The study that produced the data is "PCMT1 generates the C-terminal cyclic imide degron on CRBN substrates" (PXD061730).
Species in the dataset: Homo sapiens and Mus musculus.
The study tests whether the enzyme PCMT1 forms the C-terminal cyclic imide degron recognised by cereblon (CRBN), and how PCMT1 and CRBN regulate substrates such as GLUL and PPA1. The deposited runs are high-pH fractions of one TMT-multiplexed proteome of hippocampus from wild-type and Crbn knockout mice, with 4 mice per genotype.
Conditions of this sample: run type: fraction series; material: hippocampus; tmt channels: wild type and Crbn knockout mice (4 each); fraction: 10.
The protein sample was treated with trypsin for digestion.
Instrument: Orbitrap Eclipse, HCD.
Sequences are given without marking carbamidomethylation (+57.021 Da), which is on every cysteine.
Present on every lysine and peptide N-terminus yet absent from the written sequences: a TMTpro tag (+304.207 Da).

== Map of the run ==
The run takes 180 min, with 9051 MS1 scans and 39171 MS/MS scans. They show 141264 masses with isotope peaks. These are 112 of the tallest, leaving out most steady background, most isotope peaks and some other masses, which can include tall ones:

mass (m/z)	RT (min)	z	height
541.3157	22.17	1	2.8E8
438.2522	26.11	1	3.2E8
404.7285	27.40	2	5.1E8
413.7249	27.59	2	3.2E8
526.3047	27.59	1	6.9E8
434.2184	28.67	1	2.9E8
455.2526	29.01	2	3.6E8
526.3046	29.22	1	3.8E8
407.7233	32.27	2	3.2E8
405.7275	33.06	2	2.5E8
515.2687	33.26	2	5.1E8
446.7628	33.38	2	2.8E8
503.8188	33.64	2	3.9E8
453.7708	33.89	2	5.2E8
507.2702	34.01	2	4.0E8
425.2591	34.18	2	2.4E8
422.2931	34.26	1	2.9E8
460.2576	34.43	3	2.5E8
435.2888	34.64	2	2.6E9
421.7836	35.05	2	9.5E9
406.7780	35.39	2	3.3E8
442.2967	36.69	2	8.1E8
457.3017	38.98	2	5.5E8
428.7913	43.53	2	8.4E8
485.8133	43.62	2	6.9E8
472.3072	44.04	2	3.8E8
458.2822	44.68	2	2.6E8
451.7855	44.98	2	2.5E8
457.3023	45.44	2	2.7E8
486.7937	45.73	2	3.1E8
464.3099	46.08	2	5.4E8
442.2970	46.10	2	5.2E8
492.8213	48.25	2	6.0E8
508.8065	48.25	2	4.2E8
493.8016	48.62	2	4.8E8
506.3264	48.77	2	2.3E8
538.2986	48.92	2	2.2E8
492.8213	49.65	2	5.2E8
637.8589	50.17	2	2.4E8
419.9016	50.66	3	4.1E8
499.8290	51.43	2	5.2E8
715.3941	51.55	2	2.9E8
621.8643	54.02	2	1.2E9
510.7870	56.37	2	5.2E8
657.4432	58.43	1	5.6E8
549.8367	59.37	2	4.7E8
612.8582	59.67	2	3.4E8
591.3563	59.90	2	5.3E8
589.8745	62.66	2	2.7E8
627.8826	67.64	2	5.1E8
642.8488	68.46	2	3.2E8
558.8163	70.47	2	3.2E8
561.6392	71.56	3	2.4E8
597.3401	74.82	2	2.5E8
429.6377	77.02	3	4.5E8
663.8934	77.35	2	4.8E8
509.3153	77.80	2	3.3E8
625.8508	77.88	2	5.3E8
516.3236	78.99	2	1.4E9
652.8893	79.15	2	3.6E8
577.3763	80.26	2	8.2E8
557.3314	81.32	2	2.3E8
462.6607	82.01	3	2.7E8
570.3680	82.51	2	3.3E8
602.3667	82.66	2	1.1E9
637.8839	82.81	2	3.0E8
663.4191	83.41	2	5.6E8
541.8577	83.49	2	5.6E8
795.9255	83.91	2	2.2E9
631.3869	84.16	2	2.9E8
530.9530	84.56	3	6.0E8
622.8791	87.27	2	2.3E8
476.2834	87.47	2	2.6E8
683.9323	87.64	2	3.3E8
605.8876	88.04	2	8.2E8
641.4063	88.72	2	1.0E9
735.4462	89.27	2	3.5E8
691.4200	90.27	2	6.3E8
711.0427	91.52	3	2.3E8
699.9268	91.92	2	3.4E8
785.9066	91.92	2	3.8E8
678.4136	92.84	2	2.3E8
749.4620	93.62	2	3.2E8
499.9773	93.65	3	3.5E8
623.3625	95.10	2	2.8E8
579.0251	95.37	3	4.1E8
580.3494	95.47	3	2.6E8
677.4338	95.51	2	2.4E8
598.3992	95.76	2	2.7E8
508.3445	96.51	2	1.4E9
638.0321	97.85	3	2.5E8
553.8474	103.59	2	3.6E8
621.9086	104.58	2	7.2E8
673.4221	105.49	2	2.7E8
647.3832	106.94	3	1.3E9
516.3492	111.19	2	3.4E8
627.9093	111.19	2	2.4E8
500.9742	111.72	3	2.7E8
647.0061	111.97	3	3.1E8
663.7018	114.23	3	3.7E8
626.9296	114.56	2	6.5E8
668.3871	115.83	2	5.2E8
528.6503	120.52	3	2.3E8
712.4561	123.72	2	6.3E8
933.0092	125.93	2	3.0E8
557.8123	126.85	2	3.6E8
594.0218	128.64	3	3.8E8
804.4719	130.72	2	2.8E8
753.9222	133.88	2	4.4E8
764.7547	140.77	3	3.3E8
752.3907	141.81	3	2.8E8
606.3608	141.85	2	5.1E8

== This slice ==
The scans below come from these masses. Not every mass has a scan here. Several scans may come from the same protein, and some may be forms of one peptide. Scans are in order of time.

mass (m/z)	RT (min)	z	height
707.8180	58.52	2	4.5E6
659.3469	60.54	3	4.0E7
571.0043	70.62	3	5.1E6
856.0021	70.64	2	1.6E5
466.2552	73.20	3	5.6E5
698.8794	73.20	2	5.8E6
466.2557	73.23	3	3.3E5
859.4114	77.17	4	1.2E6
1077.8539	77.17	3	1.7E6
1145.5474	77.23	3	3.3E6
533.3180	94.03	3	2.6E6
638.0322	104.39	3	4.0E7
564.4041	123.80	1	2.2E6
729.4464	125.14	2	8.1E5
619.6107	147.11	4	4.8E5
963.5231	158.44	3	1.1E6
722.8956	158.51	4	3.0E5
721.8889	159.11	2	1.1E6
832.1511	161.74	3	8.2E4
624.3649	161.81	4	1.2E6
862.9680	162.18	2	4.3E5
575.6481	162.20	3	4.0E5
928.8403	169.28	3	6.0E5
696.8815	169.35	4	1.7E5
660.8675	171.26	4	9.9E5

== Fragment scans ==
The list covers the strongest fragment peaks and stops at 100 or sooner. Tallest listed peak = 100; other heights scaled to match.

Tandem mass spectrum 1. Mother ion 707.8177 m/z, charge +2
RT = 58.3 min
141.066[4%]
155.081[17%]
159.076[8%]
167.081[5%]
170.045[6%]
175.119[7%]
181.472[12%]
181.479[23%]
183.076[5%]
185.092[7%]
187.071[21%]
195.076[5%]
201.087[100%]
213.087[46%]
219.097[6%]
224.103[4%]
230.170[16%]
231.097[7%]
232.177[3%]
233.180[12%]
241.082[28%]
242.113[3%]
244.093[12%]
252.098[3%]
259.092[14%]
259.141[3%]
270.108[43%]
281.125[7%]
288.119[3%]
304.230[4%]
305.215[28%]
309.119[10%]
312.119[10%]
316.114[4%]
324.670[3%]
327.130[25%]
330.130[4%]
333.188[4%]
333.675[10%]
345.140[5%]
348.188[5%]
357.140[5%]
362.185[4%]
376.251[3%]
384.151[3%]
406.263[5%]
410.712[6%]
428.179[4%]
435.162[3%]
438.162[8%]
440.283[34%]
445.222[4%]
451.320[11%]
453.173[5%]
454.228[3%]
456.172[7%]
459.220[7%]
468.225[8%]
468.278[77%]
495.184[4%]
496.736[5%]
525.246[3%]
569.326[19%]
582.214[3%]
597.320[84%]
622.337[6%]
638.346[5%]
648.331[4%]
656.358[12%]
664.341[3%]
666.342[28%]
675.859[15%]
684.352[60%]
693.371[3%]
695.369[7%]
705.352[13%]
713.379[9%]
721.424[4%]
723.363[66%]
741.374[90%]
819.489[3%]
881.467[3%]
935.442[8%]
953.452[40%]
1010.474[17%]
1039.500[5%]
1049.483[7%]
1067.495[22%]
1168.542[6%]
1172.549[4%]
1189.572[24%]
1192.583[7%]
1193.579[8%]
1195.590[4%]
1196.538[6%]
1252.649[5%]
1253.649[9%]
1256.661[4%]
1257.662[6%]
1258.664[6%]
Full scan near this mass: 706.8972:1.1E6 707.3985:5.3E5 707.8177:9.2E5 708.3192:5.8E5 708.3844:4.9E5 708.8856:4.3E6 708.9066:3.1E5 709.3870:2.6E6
Fragment assignments: 219.097: y2, 468.278: b1, 597.320: b2, 684.352: b3, 741.374: b4, 953.452: b6, 1010.474: b7, 1067.495: b8, 1196.538: b9, 201.087: y2-H2O, 330.130: y3-H2O, 666.342: b3-H2O, 723.363: b4-H2O, 935.442: b6-H2O, 1049.483: b8-H2O, 440.283: a1, 569.326: a2, 656.358: a3, 713.379: a4, 1039.500: a8, 1168.542: a9, 155.081: internal-GP, 159.076: internal-GE-CO, 185.092: internal-PD-CO, 187.071: internal-GE, 213.087: internal-PD, 224.103: internal-SGP-H2O, 231.097: internal-EE-CO, 241.082: internal-EE-H2O, 242.113: internal-SGP, 244.093: internal-GGE, 259.092: internal-EE, 270.108: internal-GPD, 316.114: internal-GEE, 327.130: internal-GPDG, 357.140: internal-SGPD, 456.172: internal-PDGGE, 305.215: tag ion
Possible peptides: {"YESGPDGGEEA": "99%"}

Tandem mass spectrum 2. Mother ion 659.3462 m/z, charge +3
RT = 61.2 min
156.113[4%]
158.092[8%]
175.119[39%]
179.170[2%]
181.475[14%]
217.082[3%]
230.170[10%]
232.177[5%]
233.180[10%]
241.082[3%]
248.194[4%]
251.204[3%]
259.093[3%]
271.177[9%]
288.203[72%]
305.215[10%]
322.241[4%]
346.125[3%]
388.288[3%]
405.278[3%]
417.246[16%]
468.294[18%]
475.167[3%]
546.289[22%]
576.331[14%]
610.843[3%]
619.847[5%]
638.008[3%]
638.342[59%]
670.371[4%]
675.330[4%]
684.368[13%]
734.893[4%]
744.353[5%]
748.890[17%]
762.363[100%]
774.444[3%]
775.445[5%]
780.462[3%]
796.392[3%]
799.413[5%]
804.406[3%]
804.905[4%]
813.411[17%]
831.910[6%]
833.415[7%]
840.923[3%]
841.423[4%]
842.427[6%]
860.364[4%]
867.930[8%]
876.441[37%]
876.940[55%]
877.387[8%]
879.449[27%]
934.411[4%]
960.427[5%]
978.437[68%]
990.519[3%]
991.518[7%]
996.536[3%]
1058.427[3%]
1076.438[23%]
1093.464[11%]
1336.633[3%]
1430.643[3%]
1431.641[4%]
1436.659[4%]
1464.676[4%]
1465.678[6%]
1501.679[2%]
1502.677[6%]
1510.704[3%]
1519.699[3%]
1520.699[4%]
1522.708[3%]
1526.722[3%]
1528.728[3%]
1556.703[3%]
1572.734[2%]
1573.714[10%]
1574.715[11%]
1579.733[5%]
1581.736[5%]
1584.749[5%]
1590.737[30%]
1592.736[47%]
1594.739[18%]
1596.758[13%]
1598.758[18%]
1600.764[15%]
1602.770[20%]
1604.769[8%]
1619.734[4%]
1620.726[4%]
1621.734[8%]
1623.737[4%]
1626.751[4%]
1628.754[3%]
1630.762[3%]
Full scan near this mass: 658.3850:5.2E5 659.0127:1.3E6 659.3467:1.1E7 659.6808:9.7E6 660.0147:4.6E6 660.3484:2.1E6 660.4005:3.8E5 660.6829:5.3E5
Fragment assignments: none
Possible peptides: no reliable match

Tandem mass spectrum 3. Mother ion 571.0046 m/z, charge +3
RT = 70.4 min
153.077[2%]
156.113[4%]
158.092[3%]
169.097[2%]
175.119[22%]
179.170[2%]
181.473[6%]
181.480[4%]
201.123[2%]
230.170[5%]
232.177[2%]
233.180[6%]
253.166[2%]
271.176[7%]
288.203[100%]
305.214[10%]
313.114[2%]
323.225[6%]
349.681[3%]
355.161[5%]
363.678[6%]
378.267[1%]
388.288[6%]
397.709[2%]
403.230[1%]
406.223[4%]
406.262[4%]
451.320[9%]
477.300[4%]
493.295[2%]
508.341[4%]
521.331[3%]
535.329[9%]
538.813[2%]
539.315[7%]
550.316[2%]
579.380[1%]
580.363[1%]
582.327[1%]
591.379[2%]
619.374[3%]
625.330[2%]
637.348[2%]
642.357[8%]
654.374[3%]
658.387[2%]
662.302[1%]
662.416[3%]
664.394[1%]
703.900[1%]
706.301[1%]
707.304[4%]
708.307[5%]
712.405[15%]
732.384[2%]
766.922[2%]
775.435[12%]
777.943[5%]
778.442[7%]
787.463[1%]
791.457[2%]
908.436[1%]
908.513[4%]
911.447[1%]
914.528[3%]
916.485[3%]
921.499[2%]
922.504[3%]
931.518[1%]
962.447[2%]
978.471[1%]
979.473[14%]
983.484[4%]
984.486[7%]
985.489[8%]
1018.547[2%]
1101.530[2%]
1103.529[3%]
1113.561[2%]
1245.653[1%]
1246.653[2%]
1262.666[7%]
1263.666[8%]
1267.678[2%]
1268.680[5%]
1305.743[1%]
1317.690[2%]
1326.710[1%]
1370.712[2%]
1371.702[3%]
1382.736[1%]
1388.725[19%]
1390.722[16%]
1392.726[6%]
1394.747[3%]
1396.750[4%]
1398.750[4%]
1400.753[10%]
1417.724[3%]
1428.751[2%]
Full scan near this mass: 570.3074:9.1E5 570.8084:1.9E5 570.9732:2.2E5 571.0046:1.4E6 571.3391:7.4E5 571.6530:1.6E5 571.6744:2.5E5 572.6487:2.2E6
Fragment assignments: 175.119: y1, 288.203: y2, 403.230: y3, 642.357: y6, 1305.743: y10, 406.262: b1, 493.295: b2, 550.316: b3, 637.348: b4, 535.329: b5 2+, 619.374: b7 2+, 712.405: b9 2+, 158.092: y1-NH3, 271.176: y2-NH3, 625.330: y6-NH3, 378.267: a1, 355.161: internal-PAAD, 664.394: internal-SGSK, 305.214: tag ion
Possible peptides: {"TSGSKPAADIR": "99%"}

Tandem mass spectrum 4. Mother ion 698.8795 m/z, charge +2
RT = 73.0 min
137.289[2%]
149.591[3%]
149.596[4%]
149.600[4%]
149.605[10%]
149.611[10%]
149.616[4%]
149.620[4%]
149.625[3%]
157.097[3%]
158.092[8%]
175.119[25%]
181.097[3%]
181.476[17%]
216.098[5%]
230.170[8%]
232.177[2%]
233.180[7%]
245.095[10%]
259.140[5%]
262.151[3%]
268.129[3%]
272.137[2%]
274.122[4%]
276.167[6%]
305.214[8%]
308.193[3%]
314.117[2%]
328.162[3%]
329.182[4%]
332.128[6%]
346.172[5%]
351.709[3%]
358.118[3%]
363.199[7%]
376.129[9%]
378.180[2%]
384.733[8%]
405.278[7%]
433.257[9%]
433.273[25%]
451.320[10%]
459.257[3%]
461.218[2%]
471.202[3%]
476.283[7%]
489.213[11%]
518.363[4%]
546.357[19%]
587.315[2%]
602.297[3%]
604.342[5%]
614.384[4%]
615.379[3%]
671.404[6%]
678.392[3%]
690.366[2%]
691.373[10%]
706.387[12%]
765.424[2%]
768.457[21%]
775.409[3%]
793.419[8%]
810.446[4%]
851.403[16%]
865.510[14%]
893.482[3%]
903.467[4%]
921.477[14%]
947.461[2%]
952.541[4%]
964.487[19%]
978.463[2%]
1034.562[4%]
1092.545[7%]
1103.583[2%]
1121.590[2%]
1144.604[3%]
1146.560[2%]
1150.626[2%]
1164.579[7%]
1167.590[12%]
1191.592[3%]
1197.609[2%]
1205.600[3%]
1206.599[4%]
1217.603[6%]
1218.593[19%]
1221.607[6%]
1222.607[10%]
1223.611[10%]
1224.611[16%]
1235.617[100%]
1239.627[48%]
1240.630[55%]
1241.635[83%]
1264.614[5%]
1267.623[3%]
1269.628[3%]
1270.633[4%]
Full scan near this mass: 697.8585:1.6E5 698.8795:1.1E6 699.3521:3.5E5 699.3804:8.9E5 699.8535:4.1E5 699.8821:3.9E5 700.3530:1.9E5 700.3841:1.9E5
Fragment assignments: 175.119: y1, 276.167: y2, 363.199: y3, 476.283: y4, 604.342: y5, 691.373: y6, 851.403: y7, 964.487: y8, 433.273: b1, 546.357: b2, 706.387: b3, 793.419: b4, 921.477: b5, 1034.562: b6, 1121.590: b7, 158.092: y1-NH3, 259.140: y2-NH3, 346.172: y3-NH3, 459.257: y4-NH3, 587.315: y5-NH3, 947.461: y8-NH3, 775.409: b4-H2O, 903.467: b5-H2O, 1103.583: b7-H2O, 405.278: a1, 518.363: a2, 678.392: a3, 765.424: a4, 893.482: a5, 690.366: precursor-NH3 2+, 329.182: internal-SQL, 358.118: internal-CSQ-H2O, 376.129: internal-CSQ, 489.213: internal-ICSQ, 305.214: tag ion
Possible peptides: {"QICSQLSTR": "99%"}

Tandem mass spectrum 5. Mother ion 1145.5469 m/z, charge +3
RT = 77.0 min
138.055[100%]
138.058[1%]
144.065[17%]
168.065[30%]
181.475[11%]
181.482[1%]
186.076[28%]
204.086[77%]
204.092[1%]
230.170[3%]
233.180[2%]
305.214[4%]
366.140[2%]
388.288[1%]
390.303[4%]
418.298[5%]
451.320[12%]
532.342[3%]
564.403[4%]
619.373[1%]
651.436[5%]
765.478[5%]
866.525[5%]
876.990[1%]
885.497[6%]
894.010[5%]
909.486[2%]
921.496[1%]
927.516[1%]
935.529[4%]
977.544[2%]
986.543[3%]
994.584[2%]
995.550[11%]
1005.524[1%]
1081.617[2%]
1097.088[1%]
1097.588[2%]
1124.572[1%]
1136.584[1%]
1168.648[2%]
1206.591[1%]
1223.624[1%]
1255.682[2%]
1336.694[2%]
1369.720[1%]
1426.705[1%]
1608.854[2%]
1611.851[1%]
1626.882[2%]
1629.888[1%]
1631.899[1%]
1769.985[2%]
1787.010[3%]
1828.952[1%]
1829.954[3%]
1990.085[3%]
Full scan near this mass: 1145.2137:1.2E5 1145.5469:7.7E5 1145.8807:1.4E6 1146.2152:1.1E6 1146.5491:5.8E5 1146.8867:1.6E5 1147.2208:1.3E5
Fragment assignments: 451.320: y1, 564.403: y2, 651.436: y3, 765.478: y4, 866.525: y5, 994.584: y6, 1081.617: y7, 1168.648: y8, 1255.682: y9, 1369.720: y10, 418.298: b1, 532.342: b2, 619.373: b3, 921.496: b6, 1136.584: b8, 1223.624: b9, 1336.694: b10, 1005.524: b7-NH3, 1206.591: b9-NH3, 390.303: a1, 138.055: HexNAc fragment, 144.065: HexNAc fragment, 168.065: HexNAc-2H2O, 186.076: HexNAc-H2O, 204.086: HexNAc, 366.140: HexHexNAc, 894.010: Y0 2+, 995.550: Y1 2+, 1097.088: Y2 2+, 1787.010: Y0, 1990.085: Y1, 305.214: tag ion, 1097.588: Y2 2+ M+1
Possible peptides: {"LNSSSQTNSLK with an N-glycan of about 1648 Da, composition not settled": "90%"}

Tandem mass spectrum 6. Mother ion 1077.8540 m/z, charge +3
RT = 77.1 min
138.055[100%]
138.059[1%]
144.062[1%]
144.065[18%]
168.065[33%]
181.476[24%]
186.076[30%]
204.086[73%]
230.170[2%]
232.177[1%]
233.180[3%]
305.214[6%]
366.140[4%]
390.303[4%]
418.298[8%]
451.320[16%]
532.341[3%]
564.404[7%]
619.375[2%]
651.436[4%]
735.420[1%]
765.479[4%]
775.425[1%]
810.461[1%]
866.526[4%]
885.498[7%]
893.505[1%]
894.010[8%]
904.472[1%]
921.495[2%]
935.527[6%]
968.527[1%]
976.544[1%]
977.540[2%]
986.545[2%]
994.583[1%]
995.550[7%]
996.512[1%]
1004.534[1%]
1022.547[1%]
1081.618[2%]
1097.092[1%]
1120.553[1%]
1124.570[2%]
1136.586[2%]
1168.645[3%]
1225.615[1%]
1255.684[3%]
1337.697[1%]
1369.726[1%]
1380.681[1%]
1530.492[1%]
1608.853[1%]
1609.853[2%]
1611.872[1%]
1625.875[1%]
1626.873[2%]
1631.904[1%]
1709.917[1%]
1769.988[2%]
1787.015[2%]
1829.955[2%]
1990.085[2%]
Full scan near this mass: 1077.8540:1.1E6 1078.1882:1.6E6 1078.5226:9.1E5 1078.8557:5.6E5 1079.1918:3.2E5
Fragment assignments: 451.320: y1, 564.404: y2, 651.436: y3, 765.479: y4, 866.526: y5, 994.583: y6, 1081.618: y7, 1168.645: y8, 1255.684: y9, 1369.726: y10, 418.298: b1, 532.341: b2, 619.375: b3, 921.495: b6, 1022.547: b7, 1136.586: b8, 775.425: b5-H2O, 904.472: b6-NH3, 1004.534: b7-H2O, 390.303: a1, 893.505: a6, 138.055: HexNAc fragment, 144.065: HexNAc fragment, 168.065: HexNAc-2H2O, 186.076: HexNAc-H2O, 204.086: HexNAc, 366.140: HexHexNAc, 894.010: Y0 2+, 995.550: Y1 2+, 1097.092: Y2 2+, 1787.015: Y0, 1990.085: Y1, 305.214: tag ion
Possible peptides: {"LNSSSQTNSLK with an N-glycan of about 1445 Da, composition not settled": "90%"}

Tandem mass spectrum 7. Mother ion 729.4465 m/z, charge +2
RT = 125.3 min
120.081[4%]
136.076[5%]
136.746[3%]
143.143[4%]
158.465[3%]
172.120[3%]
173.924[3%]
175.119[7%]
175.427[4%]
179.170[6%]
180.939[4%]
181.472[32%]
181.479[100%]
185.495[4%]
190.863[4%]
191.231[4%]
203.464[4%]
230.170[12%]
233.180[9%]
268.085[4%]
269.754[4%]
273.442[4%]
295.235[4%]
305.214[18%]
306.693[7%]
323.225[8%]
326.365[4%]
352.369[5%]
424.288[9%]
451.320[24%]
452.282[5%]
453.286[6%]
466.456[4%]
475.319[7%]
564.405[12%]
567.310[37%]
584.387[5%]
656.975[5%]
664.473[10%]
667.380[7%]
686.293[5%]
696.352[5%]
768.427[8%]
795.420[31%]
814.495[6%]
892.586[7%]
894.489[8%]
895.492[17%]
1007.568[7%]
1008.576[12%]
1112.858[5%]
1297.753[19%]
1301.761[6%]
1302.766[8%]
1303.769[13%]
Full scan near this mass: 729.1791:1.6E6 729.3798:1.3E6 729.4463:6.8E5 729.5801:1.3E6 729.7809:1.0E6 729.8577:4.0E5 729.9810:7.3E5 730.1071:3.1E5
Fragment assignments: 451.320: y1, 564.405: y2, 452.282: b1, 567.310: b2, 795.420: b4, 894.489: b5, 1007.568: b6, 424.288: a1, 120.081: immonium F, 305.214: tag ion
Possible peptides: {"FDVEVLK": "50%"}

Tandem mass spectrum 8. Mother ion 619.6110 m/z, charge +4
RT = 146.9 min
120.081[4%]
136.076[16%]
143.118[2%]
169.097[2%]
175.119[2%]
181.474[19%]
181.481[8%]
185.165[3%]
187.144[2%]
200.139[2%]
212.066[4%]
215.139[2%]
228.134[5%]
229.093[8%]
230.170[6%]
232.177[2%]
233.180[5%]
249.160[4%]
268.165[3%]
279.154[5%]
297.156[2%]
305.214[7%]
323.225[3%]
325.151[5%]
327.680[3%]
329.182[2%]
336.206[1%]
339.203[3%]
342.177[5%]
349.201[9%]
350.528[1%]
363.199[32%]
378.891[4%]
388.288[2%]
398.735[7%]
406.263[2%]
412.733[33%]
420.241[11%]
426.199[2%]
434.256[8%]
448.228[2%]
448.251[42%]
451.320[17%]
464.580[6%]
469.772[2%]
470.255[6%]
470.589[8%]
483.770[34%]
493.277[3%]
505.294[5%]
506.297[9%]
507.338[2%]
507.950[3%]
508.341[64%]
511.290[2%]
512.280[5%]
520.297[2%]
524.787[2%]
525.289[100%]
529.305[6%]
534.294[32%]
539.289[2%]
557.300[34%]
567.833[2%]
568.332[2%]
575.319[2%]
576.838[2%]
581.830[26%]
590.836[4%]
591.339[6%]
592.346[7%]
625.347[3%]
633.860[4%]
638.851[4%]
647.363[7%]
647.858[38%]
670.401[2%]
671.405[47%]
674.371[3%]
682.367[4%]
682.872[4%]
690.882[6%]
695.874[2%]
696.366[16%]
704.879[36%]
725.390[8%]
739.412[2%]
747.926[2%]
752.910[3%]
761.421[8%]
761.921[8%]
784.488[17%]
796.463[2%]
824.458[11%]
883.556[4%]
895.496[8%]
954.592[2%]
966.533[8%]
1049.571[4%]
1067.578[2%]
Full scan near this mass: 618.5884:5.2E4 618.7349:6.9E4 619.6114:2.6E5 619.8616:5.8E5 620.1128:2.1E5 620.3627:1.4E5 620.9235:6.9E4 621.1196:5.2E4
Fragment assignments: 451.320: y1, 508.341: y2, 671.405: y3, 336.206: y3 2+, 784.488: y4, 883.556: y5, 954.592: y6, 420.241: b1, 557.300: b2, 279.154: b2 2+, 327.680: b3 2+, 725.390: b4, 363.199: b4 2+, 824.458: b5, 412.733: b5 2+, 895.496: b6, 448.251: b6 2+, 966.533: b7, 483.770: b7 2+, 1067.578: b8, 534.294: b8 2+, 590.836: b9 2+, 647.858: b10 2+, 704.879: b11 2+, 761.421: b12 2+, 539.289: b2-H2O, 1049.571: b8-H2O, 525.289: b8-H2O 2+, 581.830: b9-H2O 2+, 638.851: b10-H2O 2+, 695.874: b11-H2O 2+, 696.366: b11-NH3 2+, 752.910: b12-NH3 2+, 529.305: a2, 796.463: a5, 169.097: internal-PA, 187.144: internal-TL-CO, 200.139: internal-LN-CO, 215.139: internal-TL, 228.134: internal-LN, 229.093: internal-NN, 268.165: internal-PAV, 329.182: internal-TLN, 339.203: internal-PAVA, 342.177: internal-LNN, 511.290: internal-PAVAAT, 136.076: immonium Y, 305.214: tag ion, 591.339: b9 2+ M+1, 761.921: b12 2+ M+1
Possible peptides: {"DHPAVAATLNNLAVLYGK": "99%"}

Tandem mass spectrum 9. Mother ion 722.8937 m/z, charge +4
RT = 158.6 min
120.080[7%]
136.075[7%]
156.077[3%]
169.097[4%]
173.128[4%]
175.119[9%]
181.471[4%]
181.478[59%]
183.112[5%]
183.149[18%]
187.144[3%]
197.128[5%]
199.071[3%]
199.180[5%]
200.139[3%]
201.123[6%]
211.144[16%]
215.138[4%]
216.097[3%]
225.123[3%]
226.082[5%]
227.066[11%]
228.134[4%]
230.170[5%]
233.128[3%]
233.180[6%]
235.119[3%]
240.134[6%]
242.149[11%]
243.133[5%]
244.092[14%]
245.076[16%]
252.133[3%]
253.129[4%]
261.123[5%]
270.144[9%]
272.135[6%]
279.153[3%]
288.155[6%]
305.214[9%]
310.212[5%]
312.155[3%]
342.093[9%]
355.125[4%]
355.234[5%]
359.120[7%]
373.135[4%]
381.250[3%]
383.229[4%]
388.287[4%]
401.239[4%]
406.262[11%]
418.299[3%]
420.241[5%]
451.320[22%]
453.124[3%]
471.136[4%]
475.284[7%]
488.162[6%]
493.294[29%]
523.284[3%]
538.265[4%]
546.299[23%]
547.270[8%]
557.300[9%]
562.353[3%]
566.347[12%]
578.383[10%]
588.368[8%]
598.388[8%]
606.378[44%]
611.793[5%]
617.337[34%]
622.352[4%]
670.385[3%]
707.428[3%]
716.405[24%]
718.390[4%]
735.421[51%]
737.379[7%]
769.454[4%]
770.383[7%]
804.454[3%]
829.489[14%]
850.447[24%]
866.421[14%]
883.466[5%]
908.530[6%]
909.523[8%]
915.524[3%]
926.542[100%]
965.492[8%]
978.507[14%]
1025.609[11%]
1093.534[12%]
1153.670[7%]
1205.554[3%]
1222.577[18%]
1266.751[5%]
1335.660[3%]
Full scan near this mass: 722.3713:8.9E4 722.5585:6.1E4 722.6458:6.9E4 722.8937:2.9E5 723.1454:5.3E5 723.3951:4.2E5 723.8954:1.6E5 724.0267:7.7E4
Fragment assignments: 175.119: y1, 546.299: y5, 617.337: y6, 716.405: y7, 829.489: y8, 926.542: y9, 1025.609: y10, 1153.670: y11, 1266.751: y12, 406.262: b1, 493.294: b2, 606.378: b3, 735.421: b4, 850.447: b5, 978.507: b6, 1093.534: b7, 1222.577: b8, 1335.660: b9, 272.135: y2-NH3, 908.530: y9-H2O, 909.523: y9-NH3, 475.284: b2-H2O, 588.368: b3-H2O, 1205.554: b8-NH3, 578.383: a3, 707.428: a4, 718.390: precursor-H2O 4+, 173.128: internal-SI-CO, 183.112: internal-SI-H2O, 183.149: internal-PL-CO, 197.128: internal-VP, 200.139: internal-QV-CO, 201.123: internal-SI, 211.144: internal-PL, 215.138: internal-IE-CO, 216.097: internal-DQ-CO, 225.123: internal-IE-H2O, 227.066: internal-ED-H2O, 228.134: internal-QV, 242.149: internal-LQ, 243.133: internal-IE, 244.092: internal-DQ, 245.076: internal-ED, 270.144: internal-LSS-H2O, 288.155: internal-LSS, 310.212: internal-VPL, 355.125: internal-EDQ-H2O, 355.234: internal-LLQ, 359.120: internal-DQD, 373.135: internal-EDQ, 381.250: internal-PLVA, 401.239: internal-LSSL, 488.162: internal-EDQD, 305.214: tag ion
Possible peptides: {"TSIEDQDELSSLLQVPLVAGTVNR": "99%"}

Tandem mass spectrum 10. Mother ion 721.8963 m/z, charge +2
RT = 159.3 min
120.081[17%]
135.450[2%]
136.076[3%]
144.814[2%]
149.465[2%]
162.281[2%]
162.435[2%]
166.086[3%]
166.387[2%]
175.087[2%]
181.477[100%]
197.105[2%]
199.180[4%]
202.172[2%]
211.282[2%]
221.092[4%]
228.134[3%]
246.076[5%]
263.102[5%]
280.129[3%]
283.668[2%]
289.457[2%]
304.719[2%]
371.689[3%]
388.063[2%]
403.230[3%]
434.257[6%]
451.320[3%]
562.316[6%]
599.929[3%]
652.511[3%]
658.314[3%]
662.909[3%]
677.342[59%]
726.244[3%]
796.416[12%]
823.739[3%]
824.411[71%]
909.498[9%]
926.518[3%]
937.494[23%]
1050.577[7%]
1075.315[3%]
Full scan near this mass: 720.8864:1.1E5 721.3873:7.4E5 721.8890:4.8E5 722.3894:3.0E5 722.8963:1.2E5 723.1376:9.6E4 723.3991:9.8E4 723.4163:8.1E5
Fragment assignments: 166.086: y1, 280.129: y2, 434.257: b1, 562.316: b3, 677.342: b4, 824.411: b5, 937.494: b6, 1050.577: b7, 263.102: y2-NH3, 796.416: a5, 909.498: a6, 228.134: internal-LN, 120.081: immonium F
Possible peptides: {"EGADFILLNF": "99%"}

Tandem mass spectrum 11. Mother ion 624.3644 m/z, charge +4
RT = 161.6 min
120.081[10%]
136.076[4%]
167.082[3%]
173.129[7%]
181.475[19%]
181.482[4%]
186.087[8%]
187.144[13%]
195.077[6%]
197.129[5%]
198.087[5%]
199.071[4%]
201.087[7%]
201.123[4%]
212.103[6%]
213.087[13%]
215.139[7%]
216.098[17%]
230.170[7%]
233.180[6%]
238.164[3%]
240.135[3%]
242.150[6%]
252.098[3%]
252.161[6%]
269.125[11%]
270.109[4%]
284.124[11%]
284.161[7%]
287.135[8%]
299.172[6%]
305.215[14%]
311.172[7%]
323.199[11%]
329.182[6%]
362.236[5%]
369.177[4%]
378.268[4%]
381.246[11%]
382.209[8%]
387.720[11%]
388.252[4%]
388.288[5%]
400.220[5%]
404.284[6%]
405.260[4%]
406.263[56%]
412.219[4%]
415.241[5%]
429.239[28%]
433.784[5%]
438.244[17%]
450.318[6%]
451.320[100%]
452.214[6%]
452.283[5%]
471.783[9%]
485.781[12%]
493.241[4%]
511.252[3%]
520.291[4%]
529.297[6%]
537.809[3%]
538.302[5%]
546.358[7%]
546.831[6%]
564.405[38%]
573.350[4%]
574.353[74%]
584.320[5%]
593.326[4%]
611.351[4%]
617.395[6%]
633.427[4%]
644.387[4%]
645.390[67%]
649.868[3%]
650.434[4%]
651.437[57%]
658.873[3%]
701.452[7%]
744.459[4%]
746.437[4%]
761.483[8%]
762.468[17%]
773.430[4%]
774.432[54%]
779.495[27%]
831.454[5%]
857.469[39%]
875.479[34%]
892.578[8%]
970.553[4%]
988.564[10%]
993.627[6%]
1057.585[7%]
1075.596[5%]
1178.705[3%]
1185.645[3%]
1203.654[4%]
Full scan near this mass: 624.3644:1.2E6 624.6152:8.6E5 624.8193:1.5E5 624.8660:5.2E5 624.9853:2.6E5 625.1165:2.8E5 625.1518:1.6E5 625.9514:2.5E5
Fragment assignments: 451.320: y1, 564.405: y2, 651.437: y3, 779.495: y4, 892.578: y5, 993.627: y6, 1178.705: y8, 406.263: b1, 574.353: b3, 645.390: b4, 774.432: b5, 875.479: b6, 988.564: b7, 1075.596: b8, 1203.654: b9, 633.427: y3-H2O, 761.483: y4-H2O, 762.468: y4-NH3, 381.246: y4-H2O 2+, 857.469: b6-H2O, 970.553: b7-H2O, 1057.585: b8-H2O, 1185.645: b9-H2O, 378.268: a1, 546.358: a3, 617.395: a4, 746.437: a5, 173.129: internal-LS-CO, 186.087: internal-GQ, 187.144: internal-TL-CO, 197.129: internal-TL-H2O, 198.087: internal-SQ-H2O, 201.087: internal-AE, 201.123: internal-LS, 215.139: internal-TL, 216.098: internal-SQ, 240.135: internal-PAA, 242.150: internal-QL, 269.125: internal-GQT-H2O, 287.135: internal-GQT, 299.172: internal-QLG, 311.172: internal-LSQ-H2O, 329.182: internal-LSQ, 369.177: internal-PAAE, 400.220: internal-LGQT, 305.215: tag ion
Possible peptides: {"TPAAETLSQLGQTLQSLK": "99%"}

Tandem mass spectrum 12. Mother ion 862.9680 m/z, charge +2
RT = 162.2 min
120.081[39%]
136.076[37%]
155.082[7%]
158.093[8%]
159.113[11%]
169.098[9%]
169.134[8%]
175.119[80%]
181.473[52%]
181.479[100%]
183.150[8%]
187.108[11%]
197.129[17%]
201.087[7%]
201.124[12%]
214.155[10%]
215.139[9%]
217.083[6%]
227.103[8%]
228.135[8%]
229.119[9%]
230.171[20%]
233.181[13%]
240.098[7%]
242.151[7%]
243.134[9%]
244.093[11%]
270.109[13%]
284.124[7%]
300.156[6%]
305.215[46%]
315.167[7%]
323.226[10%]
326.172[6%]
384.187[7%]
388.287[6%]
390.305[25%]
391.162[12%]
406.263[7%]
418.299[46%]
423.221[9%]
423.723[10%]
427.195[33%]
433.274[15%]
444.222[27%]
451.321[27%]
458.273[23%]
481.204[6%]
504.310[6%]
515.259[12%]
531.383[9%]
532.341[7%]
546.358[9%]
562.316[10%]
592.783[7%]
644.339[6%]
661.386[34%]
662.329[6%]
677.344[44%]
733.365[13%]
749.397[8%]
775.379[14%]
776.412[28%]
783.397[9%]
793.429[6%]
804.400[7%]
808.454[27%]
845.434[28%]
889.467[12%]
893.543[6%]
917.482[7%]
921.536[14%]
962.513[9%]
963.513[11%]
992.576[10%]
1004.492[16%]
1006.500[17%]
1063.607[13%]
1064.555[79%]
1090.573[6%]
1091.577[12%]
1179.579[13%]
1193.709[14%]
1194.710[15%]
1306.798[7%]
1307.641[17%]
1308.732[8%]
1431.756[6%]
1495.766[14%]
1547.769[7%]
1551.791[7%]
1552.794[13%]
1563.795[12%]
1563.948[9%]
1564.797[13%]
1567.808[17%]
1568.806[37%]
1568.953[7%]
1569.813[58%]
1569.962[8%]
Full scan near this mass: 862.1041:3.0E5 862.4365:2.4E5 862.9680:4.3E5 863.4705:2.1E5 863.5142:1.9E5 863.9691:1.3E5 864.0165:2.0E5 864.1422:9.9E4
Fragment assignments: 175.119: y1, 444.222: y4, 515.259: y5, 662.329: y6, 733.365: y7, 804.400: y8, 917.482: y9, 1064.555: y10, 1179.579: y11, 1307.641: y12, 418.299: b1, 546.358: b2, 661.386: b3, 808.454: b4, 921.536: b5, 992.576: b6, 1063.607: b7, 158.093: y1-NH3, 427.195: y4-NH3, 390.305: a1, 893.543: a5, 270.109: internal-PGD, 391.162: internal-QDF, 120.081: immonium F, 305.215: tag ion
Possible peptides: {"LQDFLAAFAPGDR": "99%"}
Probably mixed in: QEDVSVQLEALDIMADM(+15.99)LSR, charge 3, m/z 861.77; its peaks: 562.316: b2, 677.344: b3, 776.412: b4, 962.513: b6, 1090.573: b7

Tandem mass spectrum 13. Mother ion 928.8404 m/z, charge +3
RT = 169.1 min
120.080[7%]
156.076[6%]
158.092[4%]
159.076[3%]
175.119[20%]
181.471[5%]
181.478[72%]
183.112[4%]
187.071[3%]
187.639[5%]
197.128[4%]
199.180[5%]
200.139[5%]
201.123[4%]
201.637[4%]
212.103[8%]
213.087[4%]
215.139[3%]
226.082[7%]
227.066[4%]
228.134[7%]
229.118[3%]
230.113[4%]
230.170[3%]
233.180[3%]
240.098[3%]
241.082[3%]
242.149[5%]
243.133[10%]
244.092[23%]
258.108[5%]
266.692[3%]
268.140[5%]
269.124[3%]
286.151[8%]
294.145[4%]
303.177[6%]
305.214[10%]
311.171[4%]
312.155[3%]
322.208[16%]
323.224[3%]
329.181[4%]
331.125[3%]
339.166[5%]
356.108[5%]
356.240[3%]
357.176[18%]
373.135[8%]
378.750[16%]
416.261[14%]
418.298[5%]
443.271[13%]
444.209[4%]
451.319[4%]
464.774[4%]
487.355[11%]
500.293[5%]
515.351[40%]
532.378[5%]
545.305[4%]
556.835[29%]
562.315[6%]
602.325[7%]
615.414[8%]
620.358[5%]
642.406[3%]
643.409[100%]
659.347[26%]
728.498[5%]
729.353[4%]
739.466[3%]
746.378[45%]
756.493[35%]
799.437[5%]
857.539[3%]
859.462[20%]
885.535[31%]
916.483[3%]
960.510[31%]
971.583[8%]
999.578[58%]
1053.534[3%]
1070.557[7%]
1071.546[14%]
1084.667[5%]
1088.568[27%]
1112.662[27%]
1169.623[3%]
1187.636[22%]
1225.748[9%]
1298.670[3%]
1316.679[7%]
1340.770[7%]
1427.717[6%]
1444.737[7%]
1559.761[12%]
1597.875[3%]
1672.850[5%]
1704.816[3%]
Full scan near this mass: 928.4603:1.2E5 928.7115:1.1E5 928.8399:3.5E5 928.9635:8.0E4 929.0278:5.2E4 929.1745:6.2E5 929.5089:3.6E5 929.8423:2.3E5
Fragment assignments: 175.119: y1, 303.177: y2, 416.261: y3, 545.305: y4, 602.325: y5, 659.347: y6, 746.378: y7, 859.462: y8, 960.510: y9, 1088.568: y10, 1187.636: y11, 1316.679: y12, 1444.737: y13, 1559.761: y14, 1672.850: y15, 1071.546: y19 2+, 515.351: b2, 643.409: b3, 756.493: b4, 885.535: b5, 999.578: b6, 1112.662: b7, 1225.748: b8, 1340.770: b9, 1597.875: b11, 158.092: y1-NH3, 286.151: y2-NH3, 729.353: y7-NH3, 1070.557: y10-H2O, 1169.623: y11-H2O, 1298.670: y12-H2O, 1427.717: y13-NH3, 739.466: b4-NH3, 487.355: a2, 615.414: a3, 728.498: a4, 857.539: a5, 971.583: a6, 1084.667: a7, 159.076: internal-GE-CO, 183.112: internal-LS-H2O, 187.071: internal-GE, 197.128: internal-TL-H2O, 200.139: internal-NI-CO, 201.123: internal-LS, 212.103: internal-QT-H2O, 215.139: internal-TL, 226.082: internal-EN-H2O, 228.134: internal-NI, 229.118: internal-ID, 230.113: internal-QT, 240.098: internal-QE-H2O, 242.149: internal-LQ, 243.133: internal-IE, 244.092: internal-EN, 258.108: internal-QE, 311.171: internal-VQT-H2O, 329.181: internal-VQT, 331.125: internal-SGGE, 339.166: internal-IEN-H2O, 357.176: internal-IEN, 373.135: internal-DQE, 305.214: tag ion
Possible peptides: {"PLQIENIIDQEVQTLSGGELQR": "99%"}

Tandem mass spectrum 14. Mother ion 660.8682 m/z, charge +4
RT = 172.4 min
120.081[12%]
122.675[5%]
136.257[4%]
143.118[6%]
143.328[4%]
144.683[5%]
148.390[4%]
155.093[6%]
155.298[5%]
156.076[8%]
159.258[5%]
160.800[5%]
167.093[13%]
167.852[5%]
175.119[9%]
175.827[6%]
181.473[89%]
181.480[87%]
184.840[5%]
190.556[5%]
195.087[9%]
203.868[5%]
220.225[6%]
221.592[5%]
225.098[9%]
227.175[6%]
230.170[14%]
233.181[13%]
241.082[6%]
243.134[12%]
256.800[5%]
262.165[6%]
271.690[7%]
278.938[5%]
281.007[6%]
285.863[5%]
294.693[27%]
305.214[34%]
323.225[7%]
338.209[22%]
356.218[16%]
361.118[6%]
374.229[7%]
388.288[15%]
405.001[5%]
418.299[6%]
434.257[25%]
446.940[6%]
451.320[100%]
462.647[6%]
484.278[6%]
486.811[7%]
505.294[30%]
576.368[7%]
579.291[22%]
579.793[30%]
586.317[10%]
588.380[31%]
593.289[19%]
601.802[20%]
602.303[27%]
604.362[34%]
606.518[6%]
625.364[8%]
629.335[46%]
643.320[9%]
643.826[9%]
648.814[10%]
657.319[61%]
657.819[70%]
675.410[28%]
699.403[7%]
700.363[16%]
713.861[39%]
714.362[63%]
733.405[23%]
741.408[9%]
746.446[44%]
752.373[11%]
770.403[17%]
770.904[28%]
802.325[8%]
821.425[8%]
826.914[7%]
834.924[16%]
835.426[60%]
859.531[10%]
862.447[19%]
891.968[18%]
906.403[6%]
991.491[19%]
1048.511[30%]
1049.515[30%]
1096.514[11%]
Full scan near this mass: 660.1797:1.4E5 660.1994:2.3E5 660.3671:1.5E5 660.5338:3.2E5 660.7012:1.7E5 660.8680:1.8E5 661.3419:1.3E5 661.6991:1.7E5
Fragment assignments: 451.320: y1, 588.380: y2, 294.693: y2 2+, 675.410: y3, 338.209: y3 2+, 746.446: y4, 859.531: y5, 486.811: y6 2+, 434.257: b1, 505.294: b2, 604.362: b3, 733.405: b4, 862.447: b5, 991.491: b6, 1048.511: b7, 593.289: b8 2+, 657.319: b9 2+, 713.861: b10 2+, 770.403: b11 2+, 834.924: b12 2+, 576.368: a3, 356.218: internal-LLE, 484.278: internal-QLLE, 305.214: tag ion, 657.819: b9 2+ M+1, 714.362: b10 2+ M+1, 770.904: b11 2+ M+1, 1049.515: b7 M+1
Possible peptides: {"EAVEEEGHQLLELIASHK": "99%"}

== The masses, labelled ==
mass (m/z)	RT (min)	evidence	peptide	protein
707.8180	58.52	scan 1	YESGPDGGEEA	Klc1
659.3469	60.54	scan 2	unknown	-
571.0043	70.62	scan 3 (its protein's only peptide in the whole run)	TSGSKPAADIR	Cadm2 (rests on one peptide)
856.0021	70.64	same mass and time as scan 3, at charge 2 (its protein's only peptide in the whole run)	TSGSKPAADIR	Cadm2 (rests on one peptide)
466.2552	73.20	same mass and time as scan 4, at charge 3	QICSQLSTR	Rabgap1l (or a close relative)
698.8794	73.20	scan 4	QICSQLSTR	Rabgap1l (or a close relative)
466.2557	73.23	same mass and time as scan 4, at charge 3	QICSQLSTR	Rabgap1l (or a close relative)
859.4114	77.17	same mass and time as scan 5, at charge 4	LNSSSQTNSLK plus an N-glycan near 1648 Da; its composition is open	Nptx1
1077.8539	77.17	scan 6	LNSSSQTNSLK, glycosylated (about 1445 Da of glycan, composition uncertain)	Nptx1
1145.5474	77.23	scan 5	LNSSSQTNSLK with an N-glycan of about 1648 Da, composition not settled	Nptx1
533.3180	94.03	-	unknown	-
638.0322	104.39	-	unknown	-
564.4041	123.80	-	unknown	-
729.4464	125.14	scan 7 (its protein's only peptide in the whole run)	FDVEVLK (uncertain)	Inf2, if the peptide is right (rests on one peptide)
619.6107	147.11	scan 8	DHPAVAATLNNLAVLYGK	Klc1 (or a close relative)
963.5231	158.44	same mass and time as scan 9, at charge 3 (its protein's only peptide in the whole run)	TSIEDQDELSSLLQVPLVAGTVNR	Eif6 (rests on one peptide)
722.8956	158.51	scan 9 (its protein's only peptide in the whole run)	TSIEDQDELSSLLQVPLVAGTVNR	Eif6 (rests on one peptide)
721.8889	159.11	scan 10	EGADFILLNF	Ube2q1
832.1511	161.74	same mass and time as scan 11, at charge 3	TPAAETLSQLGQTLQSLK	Nptx1
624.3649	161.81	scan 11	TPAAETLSQLGQTLQSLK	Nptx1
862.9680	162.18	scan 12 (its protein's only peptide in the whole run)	LQDFLAAFAPGDR	Mast3 (rests on one peptide)
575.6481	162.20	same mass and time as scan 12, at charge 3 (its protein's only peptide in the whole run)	LQDFLAAFAPGDR	Mast3 (rests on one peptide)
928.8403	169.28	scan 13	PLQIENIIDQEVQTLSGGELQR	Abce1
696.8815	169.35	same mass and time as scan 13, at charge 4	PLQIENIIDQEVQTLSGGELQR	Abce1
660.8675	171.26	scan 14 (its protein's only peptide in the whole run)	EAVEEEGHQLLELIASHK	AKAP6 (rests on one peptide)

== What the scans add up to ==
- Scans 1 and 8: 2 peptides of Kinesin light chain 1 (Klc1, O88447). These scans cover residues 290-307 and 531-541 of its 541 residues. 1 of the peptides could also come from a close relative.
- Scans 5, 6 and 11: 2 peptides of Neuronal pentraxin-1 (Nptx1, Q62443). These scans cover residues 124-141 and 153-163 of its 432 residues.